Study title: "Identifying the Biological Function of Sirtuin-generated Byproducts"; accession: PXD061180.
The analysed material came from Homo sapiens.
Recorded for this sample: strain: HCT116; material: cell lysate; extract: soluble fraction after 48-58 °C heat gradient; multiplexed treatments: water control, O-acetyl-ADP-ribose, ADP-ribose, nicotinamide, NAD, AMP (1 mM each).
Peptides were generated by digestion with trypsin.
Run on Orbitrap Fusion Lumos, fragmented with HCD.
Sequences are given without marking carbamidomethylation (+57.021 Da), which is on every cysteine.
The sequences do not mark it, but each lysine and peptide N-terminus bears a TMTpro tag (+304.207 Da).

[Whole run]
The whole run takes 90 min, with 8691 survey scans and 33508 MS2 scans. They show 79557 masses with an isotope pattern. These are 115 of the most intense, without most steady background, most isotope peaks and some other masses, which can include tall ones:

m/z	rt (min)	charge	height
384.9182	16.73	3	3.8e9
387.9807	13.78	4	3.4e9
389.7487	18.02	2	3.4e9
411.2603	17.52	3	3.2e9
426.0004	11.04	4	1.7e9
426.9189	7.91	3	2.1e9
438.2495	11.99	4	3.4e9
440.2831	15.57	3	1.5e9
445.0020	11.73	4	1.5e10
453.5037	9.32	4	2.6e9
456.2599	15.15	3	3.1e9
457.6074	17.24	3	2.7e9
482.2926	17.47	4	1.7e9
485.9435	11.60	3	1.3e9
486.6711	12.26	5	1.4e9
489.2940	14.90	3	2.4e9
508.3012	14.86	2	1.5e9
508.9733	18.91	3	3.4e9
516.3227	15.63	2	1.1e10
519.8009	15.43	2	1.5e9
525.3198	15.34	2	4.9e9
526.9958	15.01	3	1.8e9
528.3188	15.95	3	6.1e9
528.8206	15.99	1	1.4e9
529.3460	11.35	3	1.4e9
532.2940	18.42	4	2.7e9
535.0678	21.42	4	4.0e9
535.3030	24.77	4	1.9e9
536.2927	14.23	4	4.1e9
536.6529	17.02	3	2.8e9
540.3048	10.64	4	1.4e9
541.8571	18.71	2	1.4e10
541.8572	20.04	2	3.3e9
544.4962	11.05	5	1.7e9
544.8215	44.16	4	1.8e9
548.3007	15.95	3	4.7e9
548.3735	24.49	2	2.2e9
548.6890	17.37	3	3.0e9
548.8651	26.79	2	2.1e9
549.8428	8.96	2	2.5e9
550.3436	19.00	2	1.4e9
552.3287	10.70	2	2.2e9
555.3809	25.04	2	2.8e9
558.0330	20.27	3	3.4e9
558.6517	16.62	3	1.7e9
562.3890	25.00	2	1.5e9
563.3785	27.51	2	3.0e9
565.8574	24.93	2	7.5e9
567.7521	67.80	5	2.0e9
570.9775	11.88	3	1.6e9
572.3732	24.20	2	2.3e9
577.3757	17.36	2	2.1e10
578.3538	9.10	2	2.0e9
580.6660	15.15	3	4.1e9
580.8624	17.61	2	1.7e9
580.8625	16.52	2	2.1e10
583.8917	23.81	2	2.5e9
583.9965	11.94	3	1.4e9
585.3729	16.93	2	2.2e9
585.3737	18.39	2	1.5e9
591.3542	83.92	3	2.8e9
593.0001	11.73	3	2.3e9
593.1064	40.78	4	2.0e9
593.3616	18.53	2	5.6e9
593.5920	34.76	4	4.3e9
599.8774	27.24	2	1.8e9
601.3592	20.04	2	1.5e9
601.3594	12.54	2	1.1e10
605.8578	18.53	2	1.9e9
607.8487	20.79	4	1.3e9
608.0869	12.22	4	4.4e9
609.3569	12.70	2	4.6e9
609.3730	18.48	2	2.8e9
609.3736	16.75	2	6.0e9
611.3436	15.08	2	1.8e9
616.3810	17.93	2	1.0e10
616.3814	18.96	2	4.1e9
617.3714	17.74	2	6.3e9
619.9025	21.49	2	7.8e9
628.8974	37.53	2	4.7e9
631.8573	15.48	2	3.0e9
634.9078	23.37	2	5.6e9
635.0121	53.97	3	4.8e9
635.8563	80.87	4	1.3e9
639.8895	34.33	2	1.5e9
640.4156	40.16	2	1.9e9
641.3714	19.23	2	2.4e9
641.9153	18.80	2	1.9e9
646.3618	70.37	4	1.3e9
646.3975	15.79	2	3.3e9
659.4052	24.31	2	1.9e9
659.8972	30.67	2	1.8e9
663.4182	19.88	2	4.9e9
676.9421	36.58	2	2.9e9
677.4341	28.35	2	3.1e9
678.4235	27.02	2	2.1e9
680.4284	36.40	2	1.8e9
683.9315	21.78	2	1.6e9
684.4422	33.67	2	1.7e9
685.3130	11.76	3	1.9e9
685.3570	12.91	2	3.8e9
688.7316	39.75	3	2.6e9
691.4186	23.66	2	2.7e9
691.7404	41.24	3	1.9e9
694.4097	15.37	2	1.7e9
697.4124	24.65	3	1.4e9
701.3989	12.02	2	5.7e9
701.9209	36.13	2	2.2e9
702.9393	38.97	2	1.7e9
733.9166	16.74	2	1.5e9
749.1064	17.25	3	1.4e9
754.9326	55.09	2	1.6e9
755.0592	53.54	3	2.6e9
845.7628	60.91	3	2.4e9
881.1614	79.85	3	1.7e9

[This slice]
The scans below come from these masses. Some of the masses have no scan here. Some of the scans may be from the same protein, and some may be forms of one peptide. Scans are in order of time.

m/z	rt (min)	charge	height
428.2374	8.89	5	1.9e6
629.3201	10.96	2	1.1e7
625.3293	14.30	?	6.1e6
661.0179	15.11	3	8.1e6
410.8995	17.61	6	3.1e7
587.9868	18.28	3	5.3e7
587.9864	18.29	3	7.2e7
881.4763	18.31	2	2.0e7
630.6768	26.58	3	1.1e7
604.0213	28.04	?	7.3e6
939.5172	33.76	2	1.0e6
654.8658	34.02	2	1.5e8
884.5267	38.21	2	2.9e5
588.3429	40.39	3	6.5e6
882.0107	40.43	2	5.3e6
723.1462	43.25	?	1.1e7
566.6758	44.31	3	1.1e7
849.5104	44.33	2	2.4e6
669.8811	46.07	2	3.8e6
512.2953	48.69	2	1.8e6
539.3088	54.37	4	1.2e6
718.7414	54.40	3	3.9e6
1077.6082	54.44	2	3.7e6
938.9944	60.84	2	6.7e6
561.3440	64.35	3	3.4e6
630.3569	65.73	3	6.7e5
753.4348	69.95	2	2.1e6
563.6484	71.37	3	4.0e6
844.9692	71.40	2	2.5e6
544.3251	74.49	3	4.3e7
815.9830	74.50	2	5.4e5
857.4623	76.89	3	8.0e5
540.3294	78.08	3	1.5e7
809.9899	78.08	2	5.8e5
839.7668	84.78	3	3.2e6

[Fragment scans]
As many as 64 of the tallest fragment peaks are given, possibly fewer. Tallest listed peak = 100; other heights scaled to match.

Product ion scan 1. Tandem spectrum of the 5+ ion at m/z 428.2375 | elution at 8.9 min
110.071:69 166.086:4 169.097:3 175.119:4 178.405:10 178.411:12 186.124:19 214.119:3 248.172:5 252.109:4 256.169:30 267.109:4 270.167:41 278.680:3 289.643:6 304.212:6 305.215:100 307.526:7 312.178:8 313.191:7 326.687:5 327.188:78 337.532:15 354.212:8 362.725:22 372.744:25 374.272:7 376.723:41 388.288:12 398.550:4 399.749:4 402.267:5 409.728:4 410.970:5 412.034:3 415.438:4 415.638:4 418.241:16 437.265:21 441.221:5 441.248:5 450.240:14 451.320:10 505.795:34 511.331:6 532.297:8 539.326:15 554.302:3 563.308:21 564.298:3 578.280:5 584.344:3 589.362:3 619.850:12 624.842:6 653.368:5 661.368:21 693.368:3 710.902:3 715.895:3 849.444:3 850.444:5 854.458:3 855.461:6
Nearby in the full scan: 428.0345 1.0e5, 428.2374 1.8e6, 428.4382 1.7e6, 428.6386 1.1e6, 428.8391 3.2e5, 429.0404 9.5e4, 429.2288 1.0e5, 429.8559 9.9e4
Peak labels:
y1: 451.320
y2 2+: 304.212
y3 2+: 372.744
y4 2+: 437.265
y5 2+: 505.795
y5 3+: 337.532
y6 2+: 563.308
y7 2+: 619.850
y8 2+: 693.368
b1: 402.267
b2: 539.326
b2 2+: 270.167
b3: 653.368
b3 2+: 327.188
b4 2+: 376.723
b5 2+: 450.240
b7 2+: 564.298
y6-H2O 2+: 554.302
y8-CH4SO 2+: 661.368
a1: 374.272
a2: 511.331
precursor-CH4SO 5+: 415.438
internal NV-CO: 186.124
internal NV: 214.119
internal HN: 252.109
internal HE: 267.109
Imm-H: 110.071
whole tag: 305.215
precursor-CH4SO 5+ iso1: 415.638
Sequences that fit:
  PHNVM[Oxidation]IDHEHRK: 0.99

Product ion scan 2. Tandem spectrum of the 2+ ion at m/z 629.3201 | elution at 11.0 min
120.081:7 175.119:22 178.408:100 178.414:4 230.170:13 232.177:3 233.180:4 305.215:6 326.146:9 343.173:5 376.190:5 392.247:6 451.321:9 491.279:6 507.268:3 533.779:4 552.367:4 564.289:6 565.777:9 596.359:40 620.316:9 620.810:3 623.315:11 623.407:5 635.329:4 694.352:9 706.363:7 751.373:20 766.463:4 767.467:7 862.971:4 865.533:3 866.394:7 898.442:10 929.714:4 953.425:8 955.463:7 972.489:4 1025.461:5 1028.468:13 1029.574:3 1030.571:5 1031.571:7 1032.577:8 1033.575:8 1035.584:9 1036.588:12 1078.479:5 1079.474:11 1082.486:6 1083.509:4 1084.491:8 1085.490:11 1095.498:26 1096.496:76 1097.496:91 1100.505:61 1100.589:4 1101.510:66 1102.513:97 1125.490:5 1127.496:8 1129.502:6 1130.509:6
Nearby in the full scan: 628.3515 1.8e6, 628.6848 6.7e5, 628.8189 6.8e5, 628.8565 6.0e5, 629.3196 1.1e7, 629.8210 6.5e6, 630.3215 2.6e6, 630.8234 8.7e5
Peak labels:
y1: 175.119
y4: 507.268
y5: 564.289
y6: 635.329
y7: 706.363
y8: 866.394
b1: 392.247
b3: 623.315
b4: 694.352
b5: 751.373
b6: 898.442
b7: 955.463
y3-NH3: 343.173
precursor-H2O 2+: 620.316
precursor-NH3 2+: 620.810
Imm-F: 120.081
whole tag: 305.215
Sequences that fit:
  SCAAGFGQR: 0.90

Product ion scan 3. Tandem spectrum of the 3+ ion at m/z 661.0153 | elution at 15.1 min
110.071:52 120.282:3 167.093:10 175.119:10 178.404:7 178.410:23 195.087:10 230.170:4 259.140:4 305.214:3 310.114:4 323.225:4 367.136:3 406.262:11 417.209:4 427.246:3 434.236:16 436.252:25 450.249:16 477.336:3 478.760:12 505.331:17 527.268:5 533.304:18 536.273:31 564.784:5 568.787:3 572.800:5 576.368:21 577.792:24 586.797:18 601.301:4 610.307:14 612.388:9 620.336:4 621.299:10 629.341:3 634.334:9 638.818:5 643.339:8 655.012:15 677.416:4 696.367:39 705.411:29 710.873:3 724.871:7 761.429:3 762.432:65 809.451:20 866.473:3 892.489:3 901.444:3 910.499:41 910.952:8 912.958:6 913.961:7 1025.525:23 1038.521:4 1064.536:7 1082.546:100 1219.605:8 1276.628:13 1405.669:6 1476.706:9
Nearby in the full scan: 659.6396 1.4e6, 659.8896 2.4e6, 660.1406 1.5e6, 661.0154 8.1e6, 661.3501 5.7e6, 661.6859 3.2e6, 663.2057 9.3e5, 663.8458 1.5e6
Peak labels:
y1: 175.119
y4: 434.236
y5: 533.304
y6: 696.367
y7: 809.451
y8: 910.499
y9: 1025.525
y10: 1082.546
y11: 1219.605
y11 2+: 610.307
y12: 1276.628
y12 2+: 638.818
y13: 1405.669
y14: 1476.706
b1: 406.262
b2: 505.331
b3: 576.368
b4: 705.411
b5: 762.432
b6 2+: 450.249
b7 2+: 478.760
b8 2+: 536.273
b9 2+: 586.797
b10 2+: 643.339
b11 2+: 724.871
y2-NH3: 259.140
y4-NH3: 417.209
y8-H2O: 892.489
y10-H2O: 1064.536
y11-H2O 2+: 601.301
b8-H2O 2+: 527.268
b9-H2O 2+: 577.792
b10-H2O 2+: 634.334
a2: 477.336
a4: 677.416
precursor-H2O 3+: 655.012
internal GH-CO: 167.093
internal GH: 195.087
internal HGD: 310.114
internal GHGD: 367.136
Imm-H: 110.071
whole tag: 305.214
Sequences that fit:
  TVAEGHGDTLYVGTTR: 0.99

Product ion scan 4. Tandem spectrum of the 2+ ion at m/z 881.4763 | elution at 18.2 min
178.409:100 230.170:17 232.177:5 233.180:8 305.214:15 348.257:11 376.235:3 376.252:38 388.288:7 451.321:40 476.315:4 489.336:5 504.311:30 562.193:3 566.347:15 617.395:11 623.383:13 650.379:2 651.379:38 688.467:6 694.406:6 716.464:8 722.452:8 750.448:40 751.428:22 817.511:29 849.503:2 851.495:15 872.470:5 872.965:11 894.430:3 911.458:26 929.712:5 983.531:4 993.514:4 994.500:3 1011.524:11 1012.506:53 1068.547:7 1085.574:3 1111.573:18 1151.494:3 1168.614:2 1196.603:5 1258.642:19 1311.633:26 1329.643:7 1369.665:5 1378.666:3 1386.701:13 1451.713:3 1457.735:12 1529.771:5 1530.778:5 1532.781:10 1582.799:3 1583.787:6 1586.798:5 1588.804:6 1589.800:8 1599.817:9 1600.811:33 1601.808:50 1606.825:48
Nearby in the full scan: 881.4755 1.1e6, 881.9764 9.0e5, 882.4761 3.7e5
Peak labels:
y1: 451.321
y2: 566.347
y3: 694.406
y4: 751.428
y5: 911.458
y6: 1012.506
y7: 1111.573
y8: 1258.642
y9: 1386.701
b1: 376.252
b2: 504.311
b3: 651.379
b4: 750.448
b5: 851.495
b6: 1011.524
b7: 1068.547
b8: 1196.603
b9: 1311.633
y5-NH3: 894.430
y9-NH3: 1369.665
b6-H2O: 993.514
b6-NH3: 994.500
a1: 348.257
a2: 476.315
a3: 623.383
a4: 722.452
a6: 983.531
a8: 1168.614
precursor-H2O 2+: 872.470
precursor-NH3 2+: 872.965
whole tag: 305.214
Sequences that fit:
  AQFVTCGQDK: 0.99

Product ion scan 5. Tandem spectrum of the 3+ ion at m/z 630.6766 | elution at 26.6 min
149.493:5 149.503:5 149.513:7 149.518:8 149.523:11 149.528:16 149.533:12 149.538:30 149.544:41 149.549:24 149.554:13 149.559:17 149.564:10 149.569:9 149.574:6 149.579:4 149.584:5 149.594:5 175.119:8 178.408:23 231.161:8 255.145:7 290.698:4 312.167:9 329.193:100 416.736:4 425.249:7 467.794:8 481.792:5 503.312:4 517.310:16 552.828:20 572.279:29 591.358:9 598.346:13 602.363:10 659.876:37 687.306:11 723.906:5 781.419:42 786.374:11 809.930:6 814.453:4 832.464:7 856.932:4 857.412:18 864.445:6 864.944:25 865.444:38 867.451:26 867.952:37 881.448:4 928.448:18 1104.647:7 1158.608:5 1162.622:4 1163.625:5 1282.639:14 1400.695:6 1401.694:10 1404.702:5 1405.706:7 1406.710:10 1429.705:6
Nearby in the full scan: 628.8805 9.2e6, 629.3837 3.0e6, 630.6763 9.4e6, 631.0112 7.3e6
Peak labels:
y1: 175.119
y3: 329.193
y5: 572.279
y6: 687.306
y7: 786.374
y8: 857.412
y9: 928.448
y13: 1282.639
y14: 1429.705
b1 2+: 231.161
b5 2+: 425.249
b6 2+: 481.792
b7 2+: 517.310
b8: 1104.647
b8 2+: 552.828
b9 2+: 602.363
b10 2+: 659.876
b11 2+: 723.906
b12 2+: 781.419
b13 2+: 809.930
y2-NH3: 255.145
y3-NH3: 312.167
b2-NH3: 591.358
b5-NH3: 832.464
b5-NH3 2+: 416.736
Sequences that fit:
  RFPGSLAAVDQDGPR: 0.99

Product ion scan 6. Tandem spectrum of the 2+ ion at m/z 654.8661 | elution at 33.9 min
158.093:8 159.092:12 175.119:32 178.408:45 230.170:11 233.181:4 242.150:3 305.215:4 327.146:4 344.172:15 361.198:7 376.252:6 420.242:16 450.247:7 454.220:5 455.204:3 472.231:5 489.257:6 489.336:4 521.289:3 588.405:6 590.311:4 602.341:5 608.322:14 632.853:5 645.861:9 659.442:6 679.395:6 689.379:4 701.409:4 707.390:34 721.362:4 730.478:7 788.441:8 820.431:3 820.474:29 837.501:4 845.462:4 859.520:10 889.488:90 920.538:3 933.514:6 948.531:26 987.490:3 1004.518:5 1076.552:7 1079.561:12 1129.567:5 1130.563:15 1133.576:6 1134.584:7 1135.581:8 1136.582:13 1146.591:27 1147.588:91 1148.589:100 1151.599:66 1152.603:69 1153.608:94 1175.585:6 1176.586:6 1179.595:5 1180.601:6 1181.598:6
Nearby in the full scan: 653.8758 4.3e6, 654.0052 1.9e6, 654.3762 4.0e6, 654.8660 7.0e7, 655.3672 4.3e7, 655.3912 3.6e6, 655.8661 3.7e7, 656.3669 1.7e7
Peak labels:
y1: 175.119
y2: 361.198
y3: 489.257
y4: 602.341
y5: 701.409
y6: 788.441
y7: 889.488
b1: 420.242
b2: 521.289
b3: 608.322
b4: 707.390
b5: 820.474
b6: 948.531
y1-NH3: 158.093
y2-NH3: 344.172
y3-NH3: 472.231
b3-H2O: 590.311
b4-H2O: 689.379
a4: 679.395
a6: 920.538
precursor-H2O 2+: 645.861
Imm-W: 159.092
whole tag: 305.215
Sequences that fit:
  DTSVLQWR: 0.99

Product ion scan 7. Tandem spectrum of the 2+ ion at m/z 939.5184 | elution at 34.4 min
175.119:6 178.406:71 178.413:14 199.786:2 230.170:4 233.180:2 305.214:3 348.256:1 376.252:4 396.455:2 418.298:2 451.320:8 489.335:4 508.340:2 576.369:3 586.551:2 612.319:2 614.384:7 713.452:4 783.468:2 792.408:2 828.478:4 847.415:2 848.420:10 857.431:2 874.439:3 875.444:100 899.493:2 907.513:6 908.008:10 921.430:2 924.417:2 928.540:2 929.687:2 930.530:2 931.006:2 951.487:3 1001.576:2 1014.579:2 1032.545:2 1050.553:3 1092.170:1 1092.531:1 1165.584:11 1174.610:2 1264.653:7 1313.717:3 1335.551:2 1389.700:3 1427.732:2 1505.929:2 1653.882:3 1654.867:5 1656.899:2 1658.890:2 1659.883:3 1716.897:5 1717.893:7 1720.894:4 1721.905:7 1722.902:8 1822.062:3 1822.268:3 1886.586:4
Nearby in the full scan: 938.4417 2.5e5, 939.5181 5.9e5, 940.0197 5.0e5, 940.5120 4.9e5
Peak labels:
y1: 451.320
y2: 614.384
y3: 713.452
y4: 828.478
y6: 1014.579
y7: 1174.610
y9: 1389.700
b1: 376.252
b2: 489.335
b3: 576.369
b6: 951.487
b7: 1050.553
b8: 1165.584
b9: 1264.653
b7-H2O: 1032.545
a1: 348.256
precursor-NH3 2+: 931.006
whole tag: 305.214
Sequences that fit:
  ALSQCSVDVYK: 0.99

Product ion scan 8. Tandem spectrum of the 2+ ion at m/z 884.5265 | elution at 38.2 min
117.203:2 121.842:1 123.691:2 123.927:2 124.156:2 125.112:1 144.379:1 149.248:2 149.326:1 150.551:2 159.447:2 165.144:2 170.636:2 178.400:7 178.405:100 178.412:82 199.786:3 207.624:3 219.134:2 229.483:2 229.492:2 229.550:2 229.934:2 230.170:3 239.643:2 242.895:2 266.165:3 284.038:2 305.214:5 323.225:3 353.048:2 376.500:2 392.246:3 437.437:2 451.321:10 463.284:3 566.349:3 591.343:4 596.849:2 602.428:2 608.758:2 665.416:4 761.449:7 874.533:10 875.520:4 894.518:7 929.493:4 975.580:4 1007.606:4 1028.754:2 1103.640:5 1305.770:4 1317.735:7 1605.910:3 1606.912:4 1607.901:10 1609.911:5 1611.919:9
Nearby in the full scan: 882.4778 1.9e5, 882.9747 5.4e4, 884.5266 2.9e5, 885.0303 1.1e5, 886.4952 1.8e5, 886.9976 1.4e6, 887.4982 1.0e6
Peak labels:
y1: 451.321
y2: 566.349
y3: 665.416
y5: 894.518
y6: 1007.606
y9: 1305.770
b1: 392.246
b2: 463.284
b3: 591.343
b5: 761.449
b6: 874.533
b7: 975.580
b8: 1103.640
b10: 1317.735
precursor-H2O 2+: 875.520
whole tag: 305.214
Sequences that fit:
  SAQGLITQVDK: 0.99

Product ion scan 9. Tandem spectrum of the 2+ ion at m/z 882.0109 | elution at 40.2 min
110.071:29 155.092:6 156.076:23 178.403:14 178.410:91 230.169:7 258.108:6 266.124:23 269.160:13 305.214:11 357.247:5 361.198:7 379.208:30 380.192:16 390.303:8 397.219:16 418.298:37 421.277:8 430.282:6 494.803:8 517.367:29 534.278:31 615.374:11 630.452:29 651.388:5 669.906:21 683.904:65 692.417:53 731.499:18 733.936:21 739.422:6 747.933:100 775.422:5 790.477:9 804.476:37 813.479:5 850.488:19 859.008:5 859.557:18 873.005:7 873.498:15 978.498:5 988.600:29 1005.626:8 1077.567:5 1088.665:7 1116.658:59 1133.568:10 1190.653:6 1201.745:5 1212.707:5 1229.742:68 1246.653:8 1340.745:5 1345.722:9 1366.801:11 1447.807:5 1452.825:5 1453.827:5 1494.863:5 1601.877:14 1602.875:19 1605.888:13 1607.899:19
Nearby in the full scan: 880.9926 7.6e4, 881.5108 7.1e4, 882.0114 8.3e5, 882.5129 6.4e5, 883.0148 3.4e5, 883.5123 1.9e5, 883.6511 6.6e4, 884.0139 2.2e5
Peak labels:
y1: 156.076
y2: 269.160
y3: 397.219
y4: 534.278
y6: 775.422
y9: 1133.568
y10: 1246.653
y11: 1345.722
b1: 418.298
b2: 517.367
b3: 630.452
b4: 731.499
b5: 859.557
b6: 988.600
b7: 1116.658
b8: 1229.742
b9: 1366.801
b9 2+: 683.904
b10: 1494.863
b10 2+: 747.933
b11 2+: 804.476
y3-H2O: 379.208
y3-NH3: 380.192
b8-NH3: 1212.707
b10-NH3 2+: 739.422
a1: 390.303
a7: 1088.665
a8: 1201.745
precursor-H2O 2+: 873.005
precursor-NH3 2+: 873.498
internal QE: 258.108
internal HQ: 266.124
Imm-H: 110.071
whole tag: 305.214
Sequences that fit:
  LVLTQEQLHQLH: 0.99

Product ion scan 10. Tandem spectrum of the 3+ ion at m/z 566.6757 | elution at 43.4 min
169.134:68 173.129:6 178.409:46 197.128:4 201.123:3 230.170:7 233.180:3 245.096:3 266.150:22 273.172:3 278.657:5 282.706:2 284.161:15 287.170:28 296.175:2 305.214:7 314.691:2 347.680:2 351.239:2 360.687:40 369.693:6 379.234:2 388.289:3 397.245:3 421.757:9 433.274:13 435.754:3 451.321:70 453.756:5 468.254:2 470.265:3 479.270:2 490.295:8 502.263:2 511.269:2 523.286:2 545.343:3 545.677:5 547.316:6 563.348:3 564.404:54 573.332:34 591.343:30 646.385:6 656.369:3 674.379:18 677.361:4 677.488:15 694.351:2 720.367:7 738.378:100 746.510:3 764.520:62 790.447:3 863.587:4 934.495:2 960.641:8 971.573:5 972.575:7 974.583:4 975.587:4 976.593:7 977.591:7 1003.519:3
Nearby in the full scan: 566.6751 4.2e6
Peak labels:
y1: 451.321
y2: 564.404
y2 2+: 282.706
y3: 677.488
y4: 764.520
y5: 863.587
y6: 960.641
b1: 433.274
b2: 490.295
b3: 591.343
b4: 738.378
b6: 934.495
y4-H2O: 746.510
b3-H2O: 573.332
b4-CH4SO: 674.379
b4-H2O: 720.367
b7-H2O: 1003.519
a3: 563.348
precursor-CH4SO 3+: 545.343
internal PV-CO: 169.134
internal SL-CO: 173.129
internal PV: 197.128
internal SL: 201.123
internal M[Oxidation]P: 245.096
internal PVS-H2O: 266.150
internal PVS: 284.161
internal PVSL: 397.245
whole tag: 305.214
precursor-CH4SO 3+ iso1: 545.677
Sequences that fit:
  QGTM[Oxidation]PVSLLK: 0.99

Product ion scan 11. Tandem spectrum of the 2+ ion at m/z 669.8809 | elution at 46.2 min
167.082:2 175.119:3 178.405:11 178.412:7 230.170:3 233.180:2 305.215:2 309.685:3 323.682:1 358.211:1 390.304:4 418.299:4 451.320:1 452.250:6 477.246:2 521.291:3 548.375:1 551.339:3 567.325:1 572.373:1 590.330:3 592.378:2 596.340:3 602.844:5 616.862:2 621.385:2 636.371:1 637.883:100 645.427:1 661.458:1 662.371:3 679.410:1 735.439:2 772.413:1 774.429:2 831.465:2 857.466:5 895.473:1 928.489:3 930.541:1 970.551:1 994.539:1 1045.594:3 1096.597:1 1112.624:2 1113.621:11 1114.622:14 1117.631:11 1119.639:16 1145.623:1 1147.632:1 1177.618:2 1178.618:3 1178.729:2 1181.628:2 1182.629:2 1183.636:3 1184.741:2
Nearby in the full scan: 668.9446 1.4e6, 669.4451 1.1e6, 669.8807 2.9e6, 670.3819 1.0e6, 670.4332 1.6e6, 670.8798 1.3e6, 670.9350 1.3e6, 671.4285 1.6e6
Peak labels:
y1: 175.119
y7: 774.429
b1: 418.299
b3: 636.371
b4: 735.439
b5: 895.473
b6: 994.539
y8-CH4SO: 857.466
b3-CH4SO: 572.373
b6-CH4SO: 930.541
a1: 390.304
precursor-CH4SO 2+: 637.883
whole tag: 305.215
Sequences that fit:
  LM[Oxidation]AVCVLGR: 0.90

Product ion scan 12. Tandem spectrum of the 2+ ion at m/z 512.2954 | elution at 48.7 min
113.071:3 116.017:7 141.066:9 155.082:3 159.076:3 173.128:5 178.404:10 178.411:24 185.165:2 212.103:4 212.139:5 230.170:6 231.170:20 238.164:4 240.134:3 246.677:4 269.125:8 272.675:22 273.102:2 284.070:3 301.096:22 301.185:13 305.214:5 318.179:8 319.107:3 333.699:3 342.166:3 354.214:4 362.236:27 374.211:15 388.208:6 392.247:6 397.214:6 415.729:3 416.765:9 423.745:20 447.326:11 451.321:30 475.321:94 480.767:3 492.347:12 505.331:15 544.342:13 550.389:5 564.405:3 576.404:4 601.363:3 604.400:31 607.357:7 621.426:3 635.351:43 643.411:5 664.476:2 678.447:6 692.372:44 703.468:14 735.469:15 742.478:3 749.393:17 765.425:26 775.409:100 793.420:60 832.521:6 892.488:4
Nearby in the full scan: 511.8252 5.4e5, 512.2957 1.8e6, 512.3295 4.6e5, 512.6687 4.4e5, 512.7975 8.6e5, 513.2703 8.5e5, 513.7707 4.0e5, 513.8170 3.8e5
Peak labels:
y2: 231.170
b1: 362.236
b2: 475.321
b3: 635.351
b4: 692.372
b5: 793.420
b6: 892.488
b5-H2O: 775.409
a2: 447.326
a3: 607.357
a5: 765.425
internal GT-H2O: 141.066
internal GT: 159.076
internal CGT-H2O: 301.096
internal CGT: 319.107
whole tag: 305.214
Sequences that fit:
  GLCGTVL: 0.98

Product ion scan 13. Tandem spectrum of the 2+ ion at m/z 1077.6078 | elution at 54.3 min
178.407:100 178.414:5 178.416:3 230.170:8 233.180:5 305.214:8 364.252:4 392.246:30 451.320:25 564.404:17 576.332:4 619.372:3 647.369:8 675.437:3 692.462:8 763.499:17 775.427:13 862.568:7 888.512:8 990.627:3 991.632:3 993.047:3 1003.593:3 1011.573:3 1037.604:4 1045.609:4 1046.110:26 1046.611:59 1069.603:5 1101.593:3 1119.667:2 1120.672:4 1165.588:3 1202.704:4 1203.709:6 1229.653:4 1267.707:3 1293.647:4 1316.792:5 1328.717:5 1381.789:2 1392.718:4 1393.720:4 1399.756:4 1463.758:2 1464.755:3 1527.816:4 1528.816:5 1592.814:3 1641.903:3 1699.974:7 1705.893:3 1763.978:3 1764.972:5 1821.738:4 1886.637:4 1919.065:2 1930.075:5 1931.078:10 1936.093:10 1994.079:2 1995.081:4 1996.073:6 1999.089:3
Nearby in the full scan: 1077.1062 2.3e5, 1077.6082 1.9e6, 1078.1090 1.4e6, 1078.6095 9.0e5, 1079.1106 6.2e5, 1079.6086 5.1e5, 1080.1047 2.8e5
Peak labels:
y1: 451.320
y2: 564.404
y3: 692.462
y4: 763.499
y5: 862.568
y6: 990.627
y7: 1119.667
b1: 392.246
b3: 576.332
b4: 647.369
b5: 775.427
b6: 888.512
y3-NH3: 675.437
y8-CH4SO: 1202.704
a1: 364.252
a4: 619.372
precursor-CH4SO 2+: 1045.609
whole tag: 305.214
y6 iso1: 991.632
y8-CH4SO iso1: 1203.709
Sequences that fit:
  SPSAQLM[Oxidation]EQVAQLK: 0.99

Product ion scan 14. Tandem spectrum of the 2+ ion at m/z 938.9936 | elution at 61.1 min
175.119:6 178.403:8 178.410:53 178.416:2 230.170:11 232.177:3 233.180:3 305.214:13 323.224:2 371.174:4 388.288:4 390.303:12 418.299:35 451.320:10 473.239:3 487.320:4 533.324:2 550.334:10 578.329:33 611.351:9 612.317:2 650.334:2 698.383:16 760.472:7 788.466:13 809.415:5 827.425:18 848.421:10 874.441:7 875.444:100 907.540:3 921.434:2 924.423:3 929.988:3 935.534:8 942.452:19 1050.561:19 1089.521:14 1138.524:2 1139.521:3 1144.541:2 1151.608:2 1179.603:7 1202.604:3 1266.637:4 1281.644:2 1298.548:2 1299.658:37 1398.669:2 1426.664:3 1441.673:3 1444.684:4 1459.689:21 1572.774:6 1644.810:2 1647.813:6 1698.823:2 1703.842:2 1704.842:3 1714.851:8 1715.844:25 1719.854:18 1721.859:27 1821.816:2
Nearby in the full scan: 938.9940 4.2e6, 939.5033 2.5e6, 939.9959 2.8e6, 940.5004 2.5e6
Peak labels:
y1: 451.320
y2: 611.351
y3: 698.383
y4: 827.425
y5: 942.452
y6: 1089.521
y7: 1202.604
y8: 1299.658
y8 2+: 650.334
y9: 1459.689
b1: 418.299
b2: 578.329
b4: 788.466
b5: 935.534
b6: 1050.561
b7: 1179.603
b8: 1266.637
b9: 1426.664
y4-H2O: 809.415
y8-H2O: 1281.644
y9-H2O: 1441.673
a1: 390.303
a2: 550.334
a4: 760.472
a5: 907.540
a7: 1151.608
a9: 1398.669
precursor-H2O 2+: 929.988
internal CPL: 371.174
internal PLFD: 473.239
whole tag: 305.214
Sequences that fit:
  LCPLFDESCK: 0.99

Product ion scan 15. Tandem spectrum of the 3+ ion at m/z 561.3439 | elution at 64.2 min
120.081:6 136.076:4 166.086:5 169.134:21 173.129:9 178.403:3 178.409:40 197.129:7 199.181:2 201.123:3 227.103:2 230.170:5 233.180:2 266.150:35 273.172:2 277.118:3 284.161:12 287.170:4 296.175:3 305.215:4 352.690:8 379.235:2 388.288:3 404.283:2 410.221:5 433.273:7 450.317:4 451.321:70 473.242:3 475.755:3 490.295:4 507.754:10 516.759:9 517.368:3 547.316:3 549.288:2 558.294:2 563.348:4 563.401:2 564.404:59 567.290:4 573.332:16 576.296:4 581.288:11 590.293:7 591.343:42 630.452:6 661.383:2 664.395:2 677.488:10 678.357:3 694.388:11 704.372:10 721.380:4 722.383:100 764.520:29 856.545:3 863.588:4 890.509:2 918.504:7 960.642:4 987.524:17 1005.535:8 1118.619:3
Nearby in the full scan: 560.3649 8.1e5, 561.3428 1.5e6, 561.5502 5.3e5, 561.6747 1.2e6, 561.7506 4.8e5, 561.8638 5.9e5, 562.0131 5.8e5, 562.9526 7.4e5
Against scan 10, the neutral mass is about 16.00 Da lighter. Recurring here: that scan's b2, b3, y1, y2, y3, y4, y5 and y6. Shifted by that mass: scan 10's b4 to 722.383, b6 to 918.504.
Peak labels:
y1: 451.321
y2: 564.404
y3: 677.488
y4: 764.520
y5: 863.588
y6: 960.642
b1: 433.273
b2: 490.295
b3: 591.343
b4: 722.383
b6: 918.504
b7: 1005.535
b8: 1118.619
b3-H2O: 573.332
b4-H2O: 704.372
b7-H2O: 987.524
a3: 563.348
a4: 694.388
a6: 890.509
internal PV-CO: 169.134
internal SL-CO: 173.129
internal PV: 197.129
internal SL: 201.123
internal PVS-H2O: 266.150
internal PVS: 284.161
whole tag: 305.215
Sequences that fit:
  QGTMPVSLLK: 0.99

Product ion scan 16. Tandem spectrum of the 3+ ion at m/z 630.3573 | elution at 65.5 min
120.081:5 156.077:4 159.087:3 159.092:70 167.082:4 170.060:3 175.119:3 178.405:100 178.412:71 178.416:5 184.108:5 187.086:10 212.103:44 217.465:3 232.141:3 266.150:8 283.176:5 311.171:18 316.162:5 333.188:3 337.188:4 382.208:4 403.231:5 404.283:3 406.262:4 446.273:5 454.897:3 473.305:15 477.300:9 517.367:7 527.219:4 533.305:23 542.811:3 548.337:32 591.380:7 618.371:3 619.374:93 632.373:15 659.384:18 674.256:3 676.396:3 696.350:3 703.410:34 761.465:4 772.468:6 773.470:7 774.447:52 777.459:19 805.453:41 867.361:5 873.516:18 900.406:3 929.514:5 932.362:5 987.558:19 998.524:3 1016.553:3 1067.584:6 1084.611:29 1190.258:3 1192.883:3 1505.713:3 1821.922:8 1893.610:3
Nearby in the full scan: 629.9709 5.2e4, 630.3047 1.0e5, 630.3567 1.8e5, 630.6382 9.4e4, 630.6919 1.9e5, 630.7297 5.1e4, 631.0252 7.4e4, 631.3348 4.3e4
Peak labels:
y1: 175.119
y2: 232.141
y3: 333.188
y4: 446.273
y5: 533.305
y6: 632.373
y7: 703.410
y8: 774.447
y9: 873.516
y10: 987.558
y11: 1084.611
y11 2+: 542.811
b1: 406.262
b2: 477.300
b3: 548.337
b4: 619.374
b5: 805.453
b7: 1016.553
y3-NH3: 316.162
y11-NH3: 1067.584
a4: 591.380
a5: 777.459
internal PN-CO: 184.108
internal PN: 212.103
internal PNV: 311.171
internal PNVA: 382.208
Imm-W: 159.092
Sequences that fit:
  TAAAWPNVAAVSITGR: 0.99

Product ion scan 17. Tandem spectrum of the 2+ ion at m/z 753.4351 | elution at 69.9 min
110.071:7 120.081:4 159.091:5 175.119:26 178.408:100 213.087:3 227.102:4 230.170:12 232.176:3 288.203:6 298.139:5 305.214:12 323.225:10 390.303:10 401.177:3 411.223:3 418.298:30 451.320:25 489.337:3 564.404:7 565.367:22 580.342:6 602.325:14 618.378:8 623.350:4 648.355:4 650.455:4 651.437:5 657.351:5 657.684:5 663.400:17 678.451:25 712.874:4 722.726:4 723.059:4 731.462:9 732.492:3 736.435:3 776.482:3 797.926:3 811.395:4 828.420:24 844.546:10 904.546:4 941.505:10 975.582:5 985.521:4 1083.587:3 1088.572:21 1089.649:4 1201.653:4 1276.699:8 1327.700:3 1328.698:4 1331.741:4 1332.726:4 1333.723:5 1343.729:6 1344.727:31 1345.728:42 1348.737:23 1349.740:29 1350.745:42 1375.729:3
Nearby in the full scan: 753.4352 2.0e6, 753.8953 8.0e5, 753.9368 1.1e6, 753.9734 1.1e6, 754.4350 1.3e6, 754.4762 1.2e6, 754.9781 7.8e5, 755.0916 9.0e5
Peak labels:
y1: 175.119
y5: 602.325
y7: 828.420
y8: 941.505
y9: 1088.572
b1: 418.298
b2: 565.367
b3: 678.451
b5: 904.546
b6: 975.582
b9: 1331.741
y3-NH3: 401.177
y7-NH3: 811.395
a1: 390.303
a3: 650.455
internal PEA: 298.139
internal IPEA: 411.223
Imm-F: 120.081
whole tag: 305.214
Sequences that fit:
  LFIPEAIQDR: 0.99

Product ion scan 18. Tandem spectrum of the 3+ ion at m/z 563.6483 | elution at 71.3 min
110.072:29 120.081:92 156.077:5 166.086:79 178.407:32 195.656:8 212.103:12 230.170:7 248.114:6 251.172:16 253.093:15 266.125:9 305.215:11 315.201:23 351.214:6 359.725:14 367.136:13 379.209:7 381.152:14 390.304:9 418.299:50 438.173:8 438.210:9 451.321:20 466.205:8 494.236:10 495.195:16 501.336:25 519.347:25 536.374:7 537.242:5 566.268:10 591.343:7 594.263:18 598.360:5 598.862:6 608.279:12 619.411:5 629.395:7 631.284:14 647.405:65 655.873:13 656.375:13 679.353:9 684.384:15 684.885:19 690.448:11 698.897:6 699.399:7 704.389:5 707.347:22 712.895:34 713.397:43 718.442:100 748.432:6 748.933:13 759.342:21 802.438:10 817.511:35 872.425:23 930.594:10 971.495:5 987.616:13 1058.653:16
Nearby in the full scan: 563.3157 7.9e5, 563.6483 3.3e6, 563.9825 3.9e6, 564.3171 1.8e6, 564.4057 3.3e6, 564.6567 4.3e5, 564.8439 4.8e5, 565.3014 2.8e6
Peak labels:
y1: 166.086
y6: 631.284
y8: 759.342
y9: 872.425
y10: 971.495
b1: 418.299
b2: 519.347
b3: 647.405
b4: 718.442
b5: 817.511
b6: 930.594
b7: 987.616
b8: 1058.653
b9 2+: 598.360
b10 2+: 655.873
b11 2+: 684.384
b12 2+: 712.895
b2-H2O: 501.336
b3-H2O: 629.395
b12-NH3 2+: 704.389
a1: 390.304
a3: 619.411
a4: 690.448
internal HD: 253.093
internal GAH: 266.125
internal HDGG: 367.136
internal LGAH: 379.209
internal GAHD: 381.152
Imm-H: 110.072
Imm-F: 120.081
whole tag: 305.215
b9 2+ iso1: 598.862
b10 2+ iso1: 656.375
b11 2+ iso1: 684.885
b12 2+ iso1: 713.397
Sequences that fit:
  ITQAVLGAHDGGVF: 0.99

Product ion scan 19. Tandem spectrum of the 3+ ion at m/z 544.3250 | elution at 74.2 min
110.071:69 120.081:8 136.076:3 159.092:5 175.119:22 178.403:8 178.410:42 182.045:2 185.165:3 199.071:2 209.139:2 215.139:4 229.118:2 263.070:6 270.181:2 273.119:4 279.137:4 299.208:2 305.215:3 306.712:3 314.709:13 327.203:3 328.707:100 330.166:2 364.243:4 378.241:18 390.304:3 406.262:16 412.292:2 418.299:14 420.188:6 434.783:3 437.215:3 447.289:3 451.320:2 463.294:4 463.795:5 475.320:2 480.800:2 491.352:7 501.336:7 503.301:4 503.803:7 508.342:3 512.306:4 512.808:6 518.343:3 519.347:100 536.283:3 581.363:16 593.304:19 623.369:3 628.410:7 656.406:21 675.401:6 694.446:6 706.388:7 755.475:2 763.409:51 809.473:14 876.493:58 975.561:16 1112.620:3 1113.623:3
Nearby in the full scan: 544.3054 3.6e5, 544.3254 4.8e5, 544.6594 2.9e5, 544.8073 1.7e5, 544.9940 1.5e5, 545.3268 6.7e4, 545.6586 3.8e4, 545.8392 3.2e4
Peak labels:
y1: 175.119
y3: 437.215
y4: 536.283
y5: 593.304
y6: 706.388
y7: 763.409
y8: 876.493
y9: 975.561
y10: 1112.620
b1: 406.262
b2: 519.347
b3: 656.406
b3 2+: 328.707
b4: 755.475
b4 2+: 378.241
b5 2+: 434.783
b6 2+: 463.294
y2-NH3: 273.119
y3-NH3: 420.188
b2-H2O: 501.336
a2: 491.352
a3: 628.410
internal VLG: 270.181
internal GLGV: 327.203
Imm-H: 110.071
Imm-F: 120.081
whole tag: 305.215
b6 2+ iso1: 463.795
y10 iso1: 1113.623
Sequences that fit:
  TLHVLGLGVFDR: 0.99

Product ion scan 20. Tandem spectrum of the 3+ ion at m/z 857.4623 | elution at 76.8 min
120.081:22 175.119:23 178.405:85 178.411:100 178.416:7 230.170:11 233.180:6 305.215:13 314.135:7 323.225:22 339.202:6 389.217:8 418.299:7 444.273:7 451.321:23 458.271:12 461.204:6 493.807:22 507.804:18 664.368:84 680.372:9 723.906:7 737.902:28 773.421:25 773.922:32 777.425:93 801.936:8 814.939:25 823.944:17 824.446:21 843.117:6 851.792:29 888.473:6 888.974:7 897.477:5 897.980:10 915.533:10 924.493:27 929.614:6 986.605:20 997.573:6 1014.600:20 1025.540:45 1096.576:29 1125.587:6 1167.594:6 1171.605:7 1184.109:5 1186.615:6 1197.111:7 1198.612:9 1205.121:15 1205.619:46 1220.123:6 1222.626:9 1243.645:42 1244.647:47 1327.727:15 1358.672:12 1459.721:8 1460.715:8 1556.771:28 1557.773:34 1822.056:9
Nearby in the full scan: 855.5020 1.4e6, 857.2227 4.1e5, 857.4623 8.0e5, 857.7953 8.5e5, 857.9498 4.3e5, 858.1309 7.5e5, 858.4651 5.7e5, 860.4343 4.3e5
Peak labels:
y1: 175.119
y6: 680.372
y7: 777.425
y7 2+: 389.217
y8: 924.493
y9: 1025.540
y10: 1096.576
y11: 1243.645
y12: 1358.672
y13: 1459.721
y14: 1556.771
b6: 915.533
b6 2+: 458.271
b7: 1014.600
b7 2+: 507.804
b10: 1327.727
b10 2+: 664.368
b11 2+: 737.902
b12 2+: 773.421
b13 2+: 823.944
b14 2+: 897.477
b7-NH3: 997.573
b13-H2O 2+: 814.939
b14-H2O 2+: 888.473
b14-NH3 2+: 888.974
a7: 986.605
precursor-NH3 3+: 851.792
internal PTD: 314.135
internal PTDF: 461.204
Imm-F: 120.081
whole tag: 305.215
b12 2+ iso1: 773.922
b13 2+ iso1: 824.446
b14 2+ iso1: 897.980
y11 iso1: 1244.647
y13 iso1: 1460.715
y14 iso1: 1557.773
Sequences that fit:
  QRPGATVPTDFATFPSSAFLR: 0.98

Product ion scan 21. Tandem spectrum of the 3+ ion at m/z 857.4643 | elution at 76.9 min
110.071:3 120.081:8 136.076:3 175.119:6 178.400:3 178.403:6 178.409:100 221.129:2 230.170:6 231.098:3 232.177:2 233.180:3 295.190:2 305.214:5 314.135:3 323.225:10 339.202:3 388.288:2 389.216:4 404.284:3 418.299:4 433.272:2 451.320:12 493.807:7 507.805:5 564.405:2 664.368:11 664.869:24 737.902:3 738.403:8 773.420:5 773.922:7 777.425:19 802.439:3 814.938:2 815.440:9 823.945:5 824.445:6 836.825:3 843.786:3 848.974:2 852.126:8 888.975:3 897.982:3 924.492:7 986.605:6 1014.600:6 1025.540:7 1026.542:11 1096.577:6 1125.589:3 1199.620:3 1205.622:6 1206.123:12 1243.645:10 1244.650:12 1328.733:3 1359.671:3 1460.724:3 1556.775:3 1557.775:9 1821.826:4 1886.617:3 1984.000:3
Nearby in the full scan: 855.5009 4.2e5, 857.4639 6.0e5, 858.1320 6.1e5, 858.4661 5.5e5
Same precursor as scan 20 and at about the same time. The peaks in common include scan 20's y1, y7, y7 2+, y8, y9, y10, y11 and y14.
Peak labels:
y1: 175.119
y7: 777.425
y7 2+: 389.216
y8: 924.492
y9: 1025.540
y10: 1096.577
y11: 1243.645
y14: 1556.775
b1: 433.272
b2 2+: 295.190
b7: 1014.600
b7 2+: 507.805
b10 2+: 664.368
b11 2+: 737.902
b12 2+: 773.420
b13 2+: 823.945
b13-H2O 2+: 814.938
a7: 986.605
internal PTD: 314.135
Imm-F: 120.081
whole tag: 305.214
b12 2+ iso1: 773.922
b13 2+ iso1: 824.445
y11 iso1: 1244.650
Sequences that fit:
  QRPGATVPTDFATFPSSAFLR: 0.90

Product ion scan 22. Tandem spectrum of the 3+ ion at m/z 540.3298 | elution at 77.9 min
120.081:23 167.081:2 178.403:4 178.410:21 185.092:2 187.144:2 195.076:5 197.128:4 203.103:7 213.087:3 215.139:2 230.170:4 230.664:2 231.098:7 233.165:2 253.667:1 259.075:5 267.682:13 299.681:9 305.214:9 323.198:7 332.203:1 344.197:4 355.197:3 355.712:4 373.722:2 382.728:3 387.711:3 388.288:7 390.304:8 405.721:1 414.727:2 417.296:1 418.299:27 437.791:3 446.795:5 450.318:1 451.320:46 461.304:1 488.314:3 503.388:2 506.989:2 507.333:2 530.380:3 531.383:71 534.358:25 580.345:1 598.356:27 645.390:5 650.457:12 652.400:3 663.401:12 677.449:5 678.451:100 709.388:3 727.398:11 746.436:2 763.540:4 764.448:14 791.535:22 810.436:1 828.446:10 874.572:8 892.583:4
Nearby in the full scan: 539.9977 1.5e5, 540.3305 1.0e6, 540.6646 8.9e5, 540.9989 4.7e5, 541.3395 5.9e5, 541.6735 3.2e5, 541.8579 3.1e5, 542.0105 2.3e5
Peak labels:
y1: 451.320
y2: 598.356
y2 2+: 299.681
y3: 727.398
y4: 828.446
y4 2+: 414.727
b1: 418.299
b2: 531.383
b3: 678.451
b4: 791.535
b5: 892.583
y2-CH4SO: 534.358
y2-H2O: 580.345
y2-CH4SO 2+: 267.682
y3-CH4SO: 663.401
y3-H2O: 709.388
y3-H2O 2+: 355.197
y4-CH4SO: 764.448
y4-H2O: 810.436
y4-CH4SO 2+: 382.728
y4-H2O 2+: 405.721
b5-H2O: 874.572
a1: 390.304
a2: 503.388
a3: 650.457
a4: 763.540
internal IT-CO: 187.144
internal IT-H2O: 197.128
internal TE-CO: 203.103
internal TE-H2O: 213.087
internal IT: 215.139
internal TE: 231.098
Imm-F: 120.081
whole tag: 305.214
Sequences that fit:
  ILFITEM[Oxidation]K: 0.99

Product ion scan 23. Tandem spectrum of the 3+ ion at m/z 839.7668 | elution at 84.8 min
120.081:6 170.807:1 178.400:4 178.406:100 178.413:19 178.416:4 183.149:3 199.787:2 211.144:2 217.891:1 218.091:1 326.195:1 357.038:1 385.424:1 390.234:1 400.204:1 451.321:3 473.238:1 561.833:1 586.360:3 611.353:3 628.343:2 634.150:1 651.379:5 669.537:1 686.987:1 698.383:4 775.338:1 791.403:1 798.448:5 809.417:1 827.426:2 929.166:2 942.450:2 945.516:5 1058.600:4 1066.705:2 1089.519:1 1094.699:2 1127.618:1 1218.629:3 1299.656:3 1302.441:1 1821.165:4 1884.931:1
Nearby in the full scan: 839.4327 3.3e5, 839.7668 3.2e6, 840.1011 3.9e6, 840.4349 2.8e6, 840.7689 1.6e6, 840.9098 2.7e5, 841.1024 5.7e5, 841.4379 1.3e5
Compared with scan 14, the neutral mass is about 640.31 Da heavier. The peaks in common include that scan's y1, y2, y3, y4, y5, y6 and y8. Moved by the same mass: scan 14's b1 to 1058.600 (b6 here), b2 to 1218.629 (b7 here).
Peak labels:
y1: 451.321
y2: 611.353
y3: 698.383
y4: 827.426
y5: 942.450
y6: 1089.519
y8: 1299.656
b3: 651.379
b4: 798.448
b5: 945.516
b6: 1058.600
b7: 1218.629
y4-H2O: 809.417
internal PLFD: 473.238
Imm-F: 120.081
Sequences that fit:
  FAQFFLCPLFDESCK: 0.99

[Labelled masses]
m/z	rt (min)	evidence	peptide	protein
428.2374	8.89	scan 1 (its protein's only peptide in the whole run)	PHNVM[Oxidation]IDHEHRK	CSNK2A1 (or a close relative) (rests on one peptide)
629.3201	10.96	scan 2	SCAAGFGQR	DCTN1
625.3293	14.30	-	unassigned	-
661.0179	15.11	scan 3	TVAEGHGDTLYVGTTR	EML2
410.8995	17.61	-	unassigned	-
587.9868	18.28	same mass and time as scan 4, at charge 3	AQFVTCGQDK	EML2
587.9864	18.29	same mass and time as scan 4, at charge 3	AQFVTCGQDK	EML2
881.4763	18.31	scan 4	AQFVTCGQDK	EML2
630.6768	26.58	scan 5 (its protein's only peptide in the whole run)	RFPGSLAAVDQDGPR	NUDT14 (rests on one peptide)
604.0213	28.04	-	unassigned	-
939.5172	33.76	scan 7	ALSQCSVDVYK	DCTN1
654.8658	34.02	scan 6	DTSVLQWR	EML2
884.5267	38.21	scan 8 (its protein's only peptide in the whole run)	SAQGLITQVDK	ZW10 (rests on one peptide)
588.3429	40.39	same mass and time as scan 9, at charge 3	LVLTQEQLHQLH	DCTN1
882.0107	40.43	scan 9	LVLTQEQLHQLH	DCTN1
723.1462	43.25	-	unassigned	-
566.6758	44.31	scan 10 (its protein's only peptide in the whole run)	QGTM[Oxidation]PVSLLK	NUP43 (rests on one peptide)
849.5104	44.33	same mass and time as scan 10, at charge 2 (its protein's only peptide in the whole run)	QGTM[Oxidation]PVSLLK	NUP43 (rests on one peptide)
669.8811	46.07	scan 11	LM[Oxidation]AVCVLGR	IDE
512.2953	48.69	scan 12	GLCGTVL	TKFC
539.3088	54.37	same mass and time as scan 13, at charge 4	SPSAQLM[Oxidation]EQVAQLK	DCTN1
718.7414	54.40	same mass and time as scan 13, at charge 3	SPSAQLM[Oxidation]EQVAQLK	DCTN1
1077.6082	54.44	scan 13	SPSAQLM[Oxidation]EQVAQLK	DCTN1
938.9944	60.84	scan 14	LCPLFDESCK	IDE
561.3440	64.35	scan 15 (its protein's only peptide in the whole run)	QGTMPVSLLK	NUP43 (rests on one peptide)
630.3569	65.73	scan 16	TAAAWPNVAAVSITGR	TKFC
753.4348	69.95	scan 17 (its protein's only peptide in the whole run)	LFIPEAIQDR	FIRRM (rests on one peptide)
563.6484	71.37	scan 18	ITQAVLGAHDGGVF	EML2
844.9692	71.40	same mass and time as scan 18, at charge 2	ITQAVLGAHDGGVF	EML2
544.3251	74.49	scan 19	TLHVLGLGVFDR	EML2
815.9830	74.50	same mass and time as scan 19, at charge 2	TLHVLGLGVFDR	EML2
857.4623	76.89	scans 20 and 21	QRPGATVPTDFATFPSSAFLR	DCTN1
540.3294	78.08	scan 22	ILFITEM[Oxidation]K	PTPA
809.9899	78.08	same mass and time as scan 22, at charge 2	ILFITEM[Oxidation]K	PTPA
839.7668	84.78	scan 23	FAQFFLCPLFDESCK	IDE

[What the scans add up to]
- Scans 2, 7, 9, 13, 20 and 21: 5 peptides of Dynactin subunit 1 (DCTN1, Q14203). These scans cover residues 673-683, 1180-1193, 1213-1233, 1251-1259 and 1262-1273 of its 1278 residues.
- Scans 3, 4, 6, 18 and 19: 5 peptides of Echinoderm microtubule-associated protein-like 2 (EML2, O95834). These scans cover residues 149-160, 285-298, 342-357, 390-399 and 640-647 of its 649 residues.
- Scans 11, 14 and 23: 3 peptides of Insulin-degrading enzyme (IDE, P14735). These scans cover residues 165-179 and 253-261 of its 1019 residues.
- Scans 12 and 16: 2 peptides of Triokinase/FMN cyclase (TKFC, Q3LXA3). These scans cover residues 153-159 and 332-347 of its 575 residues.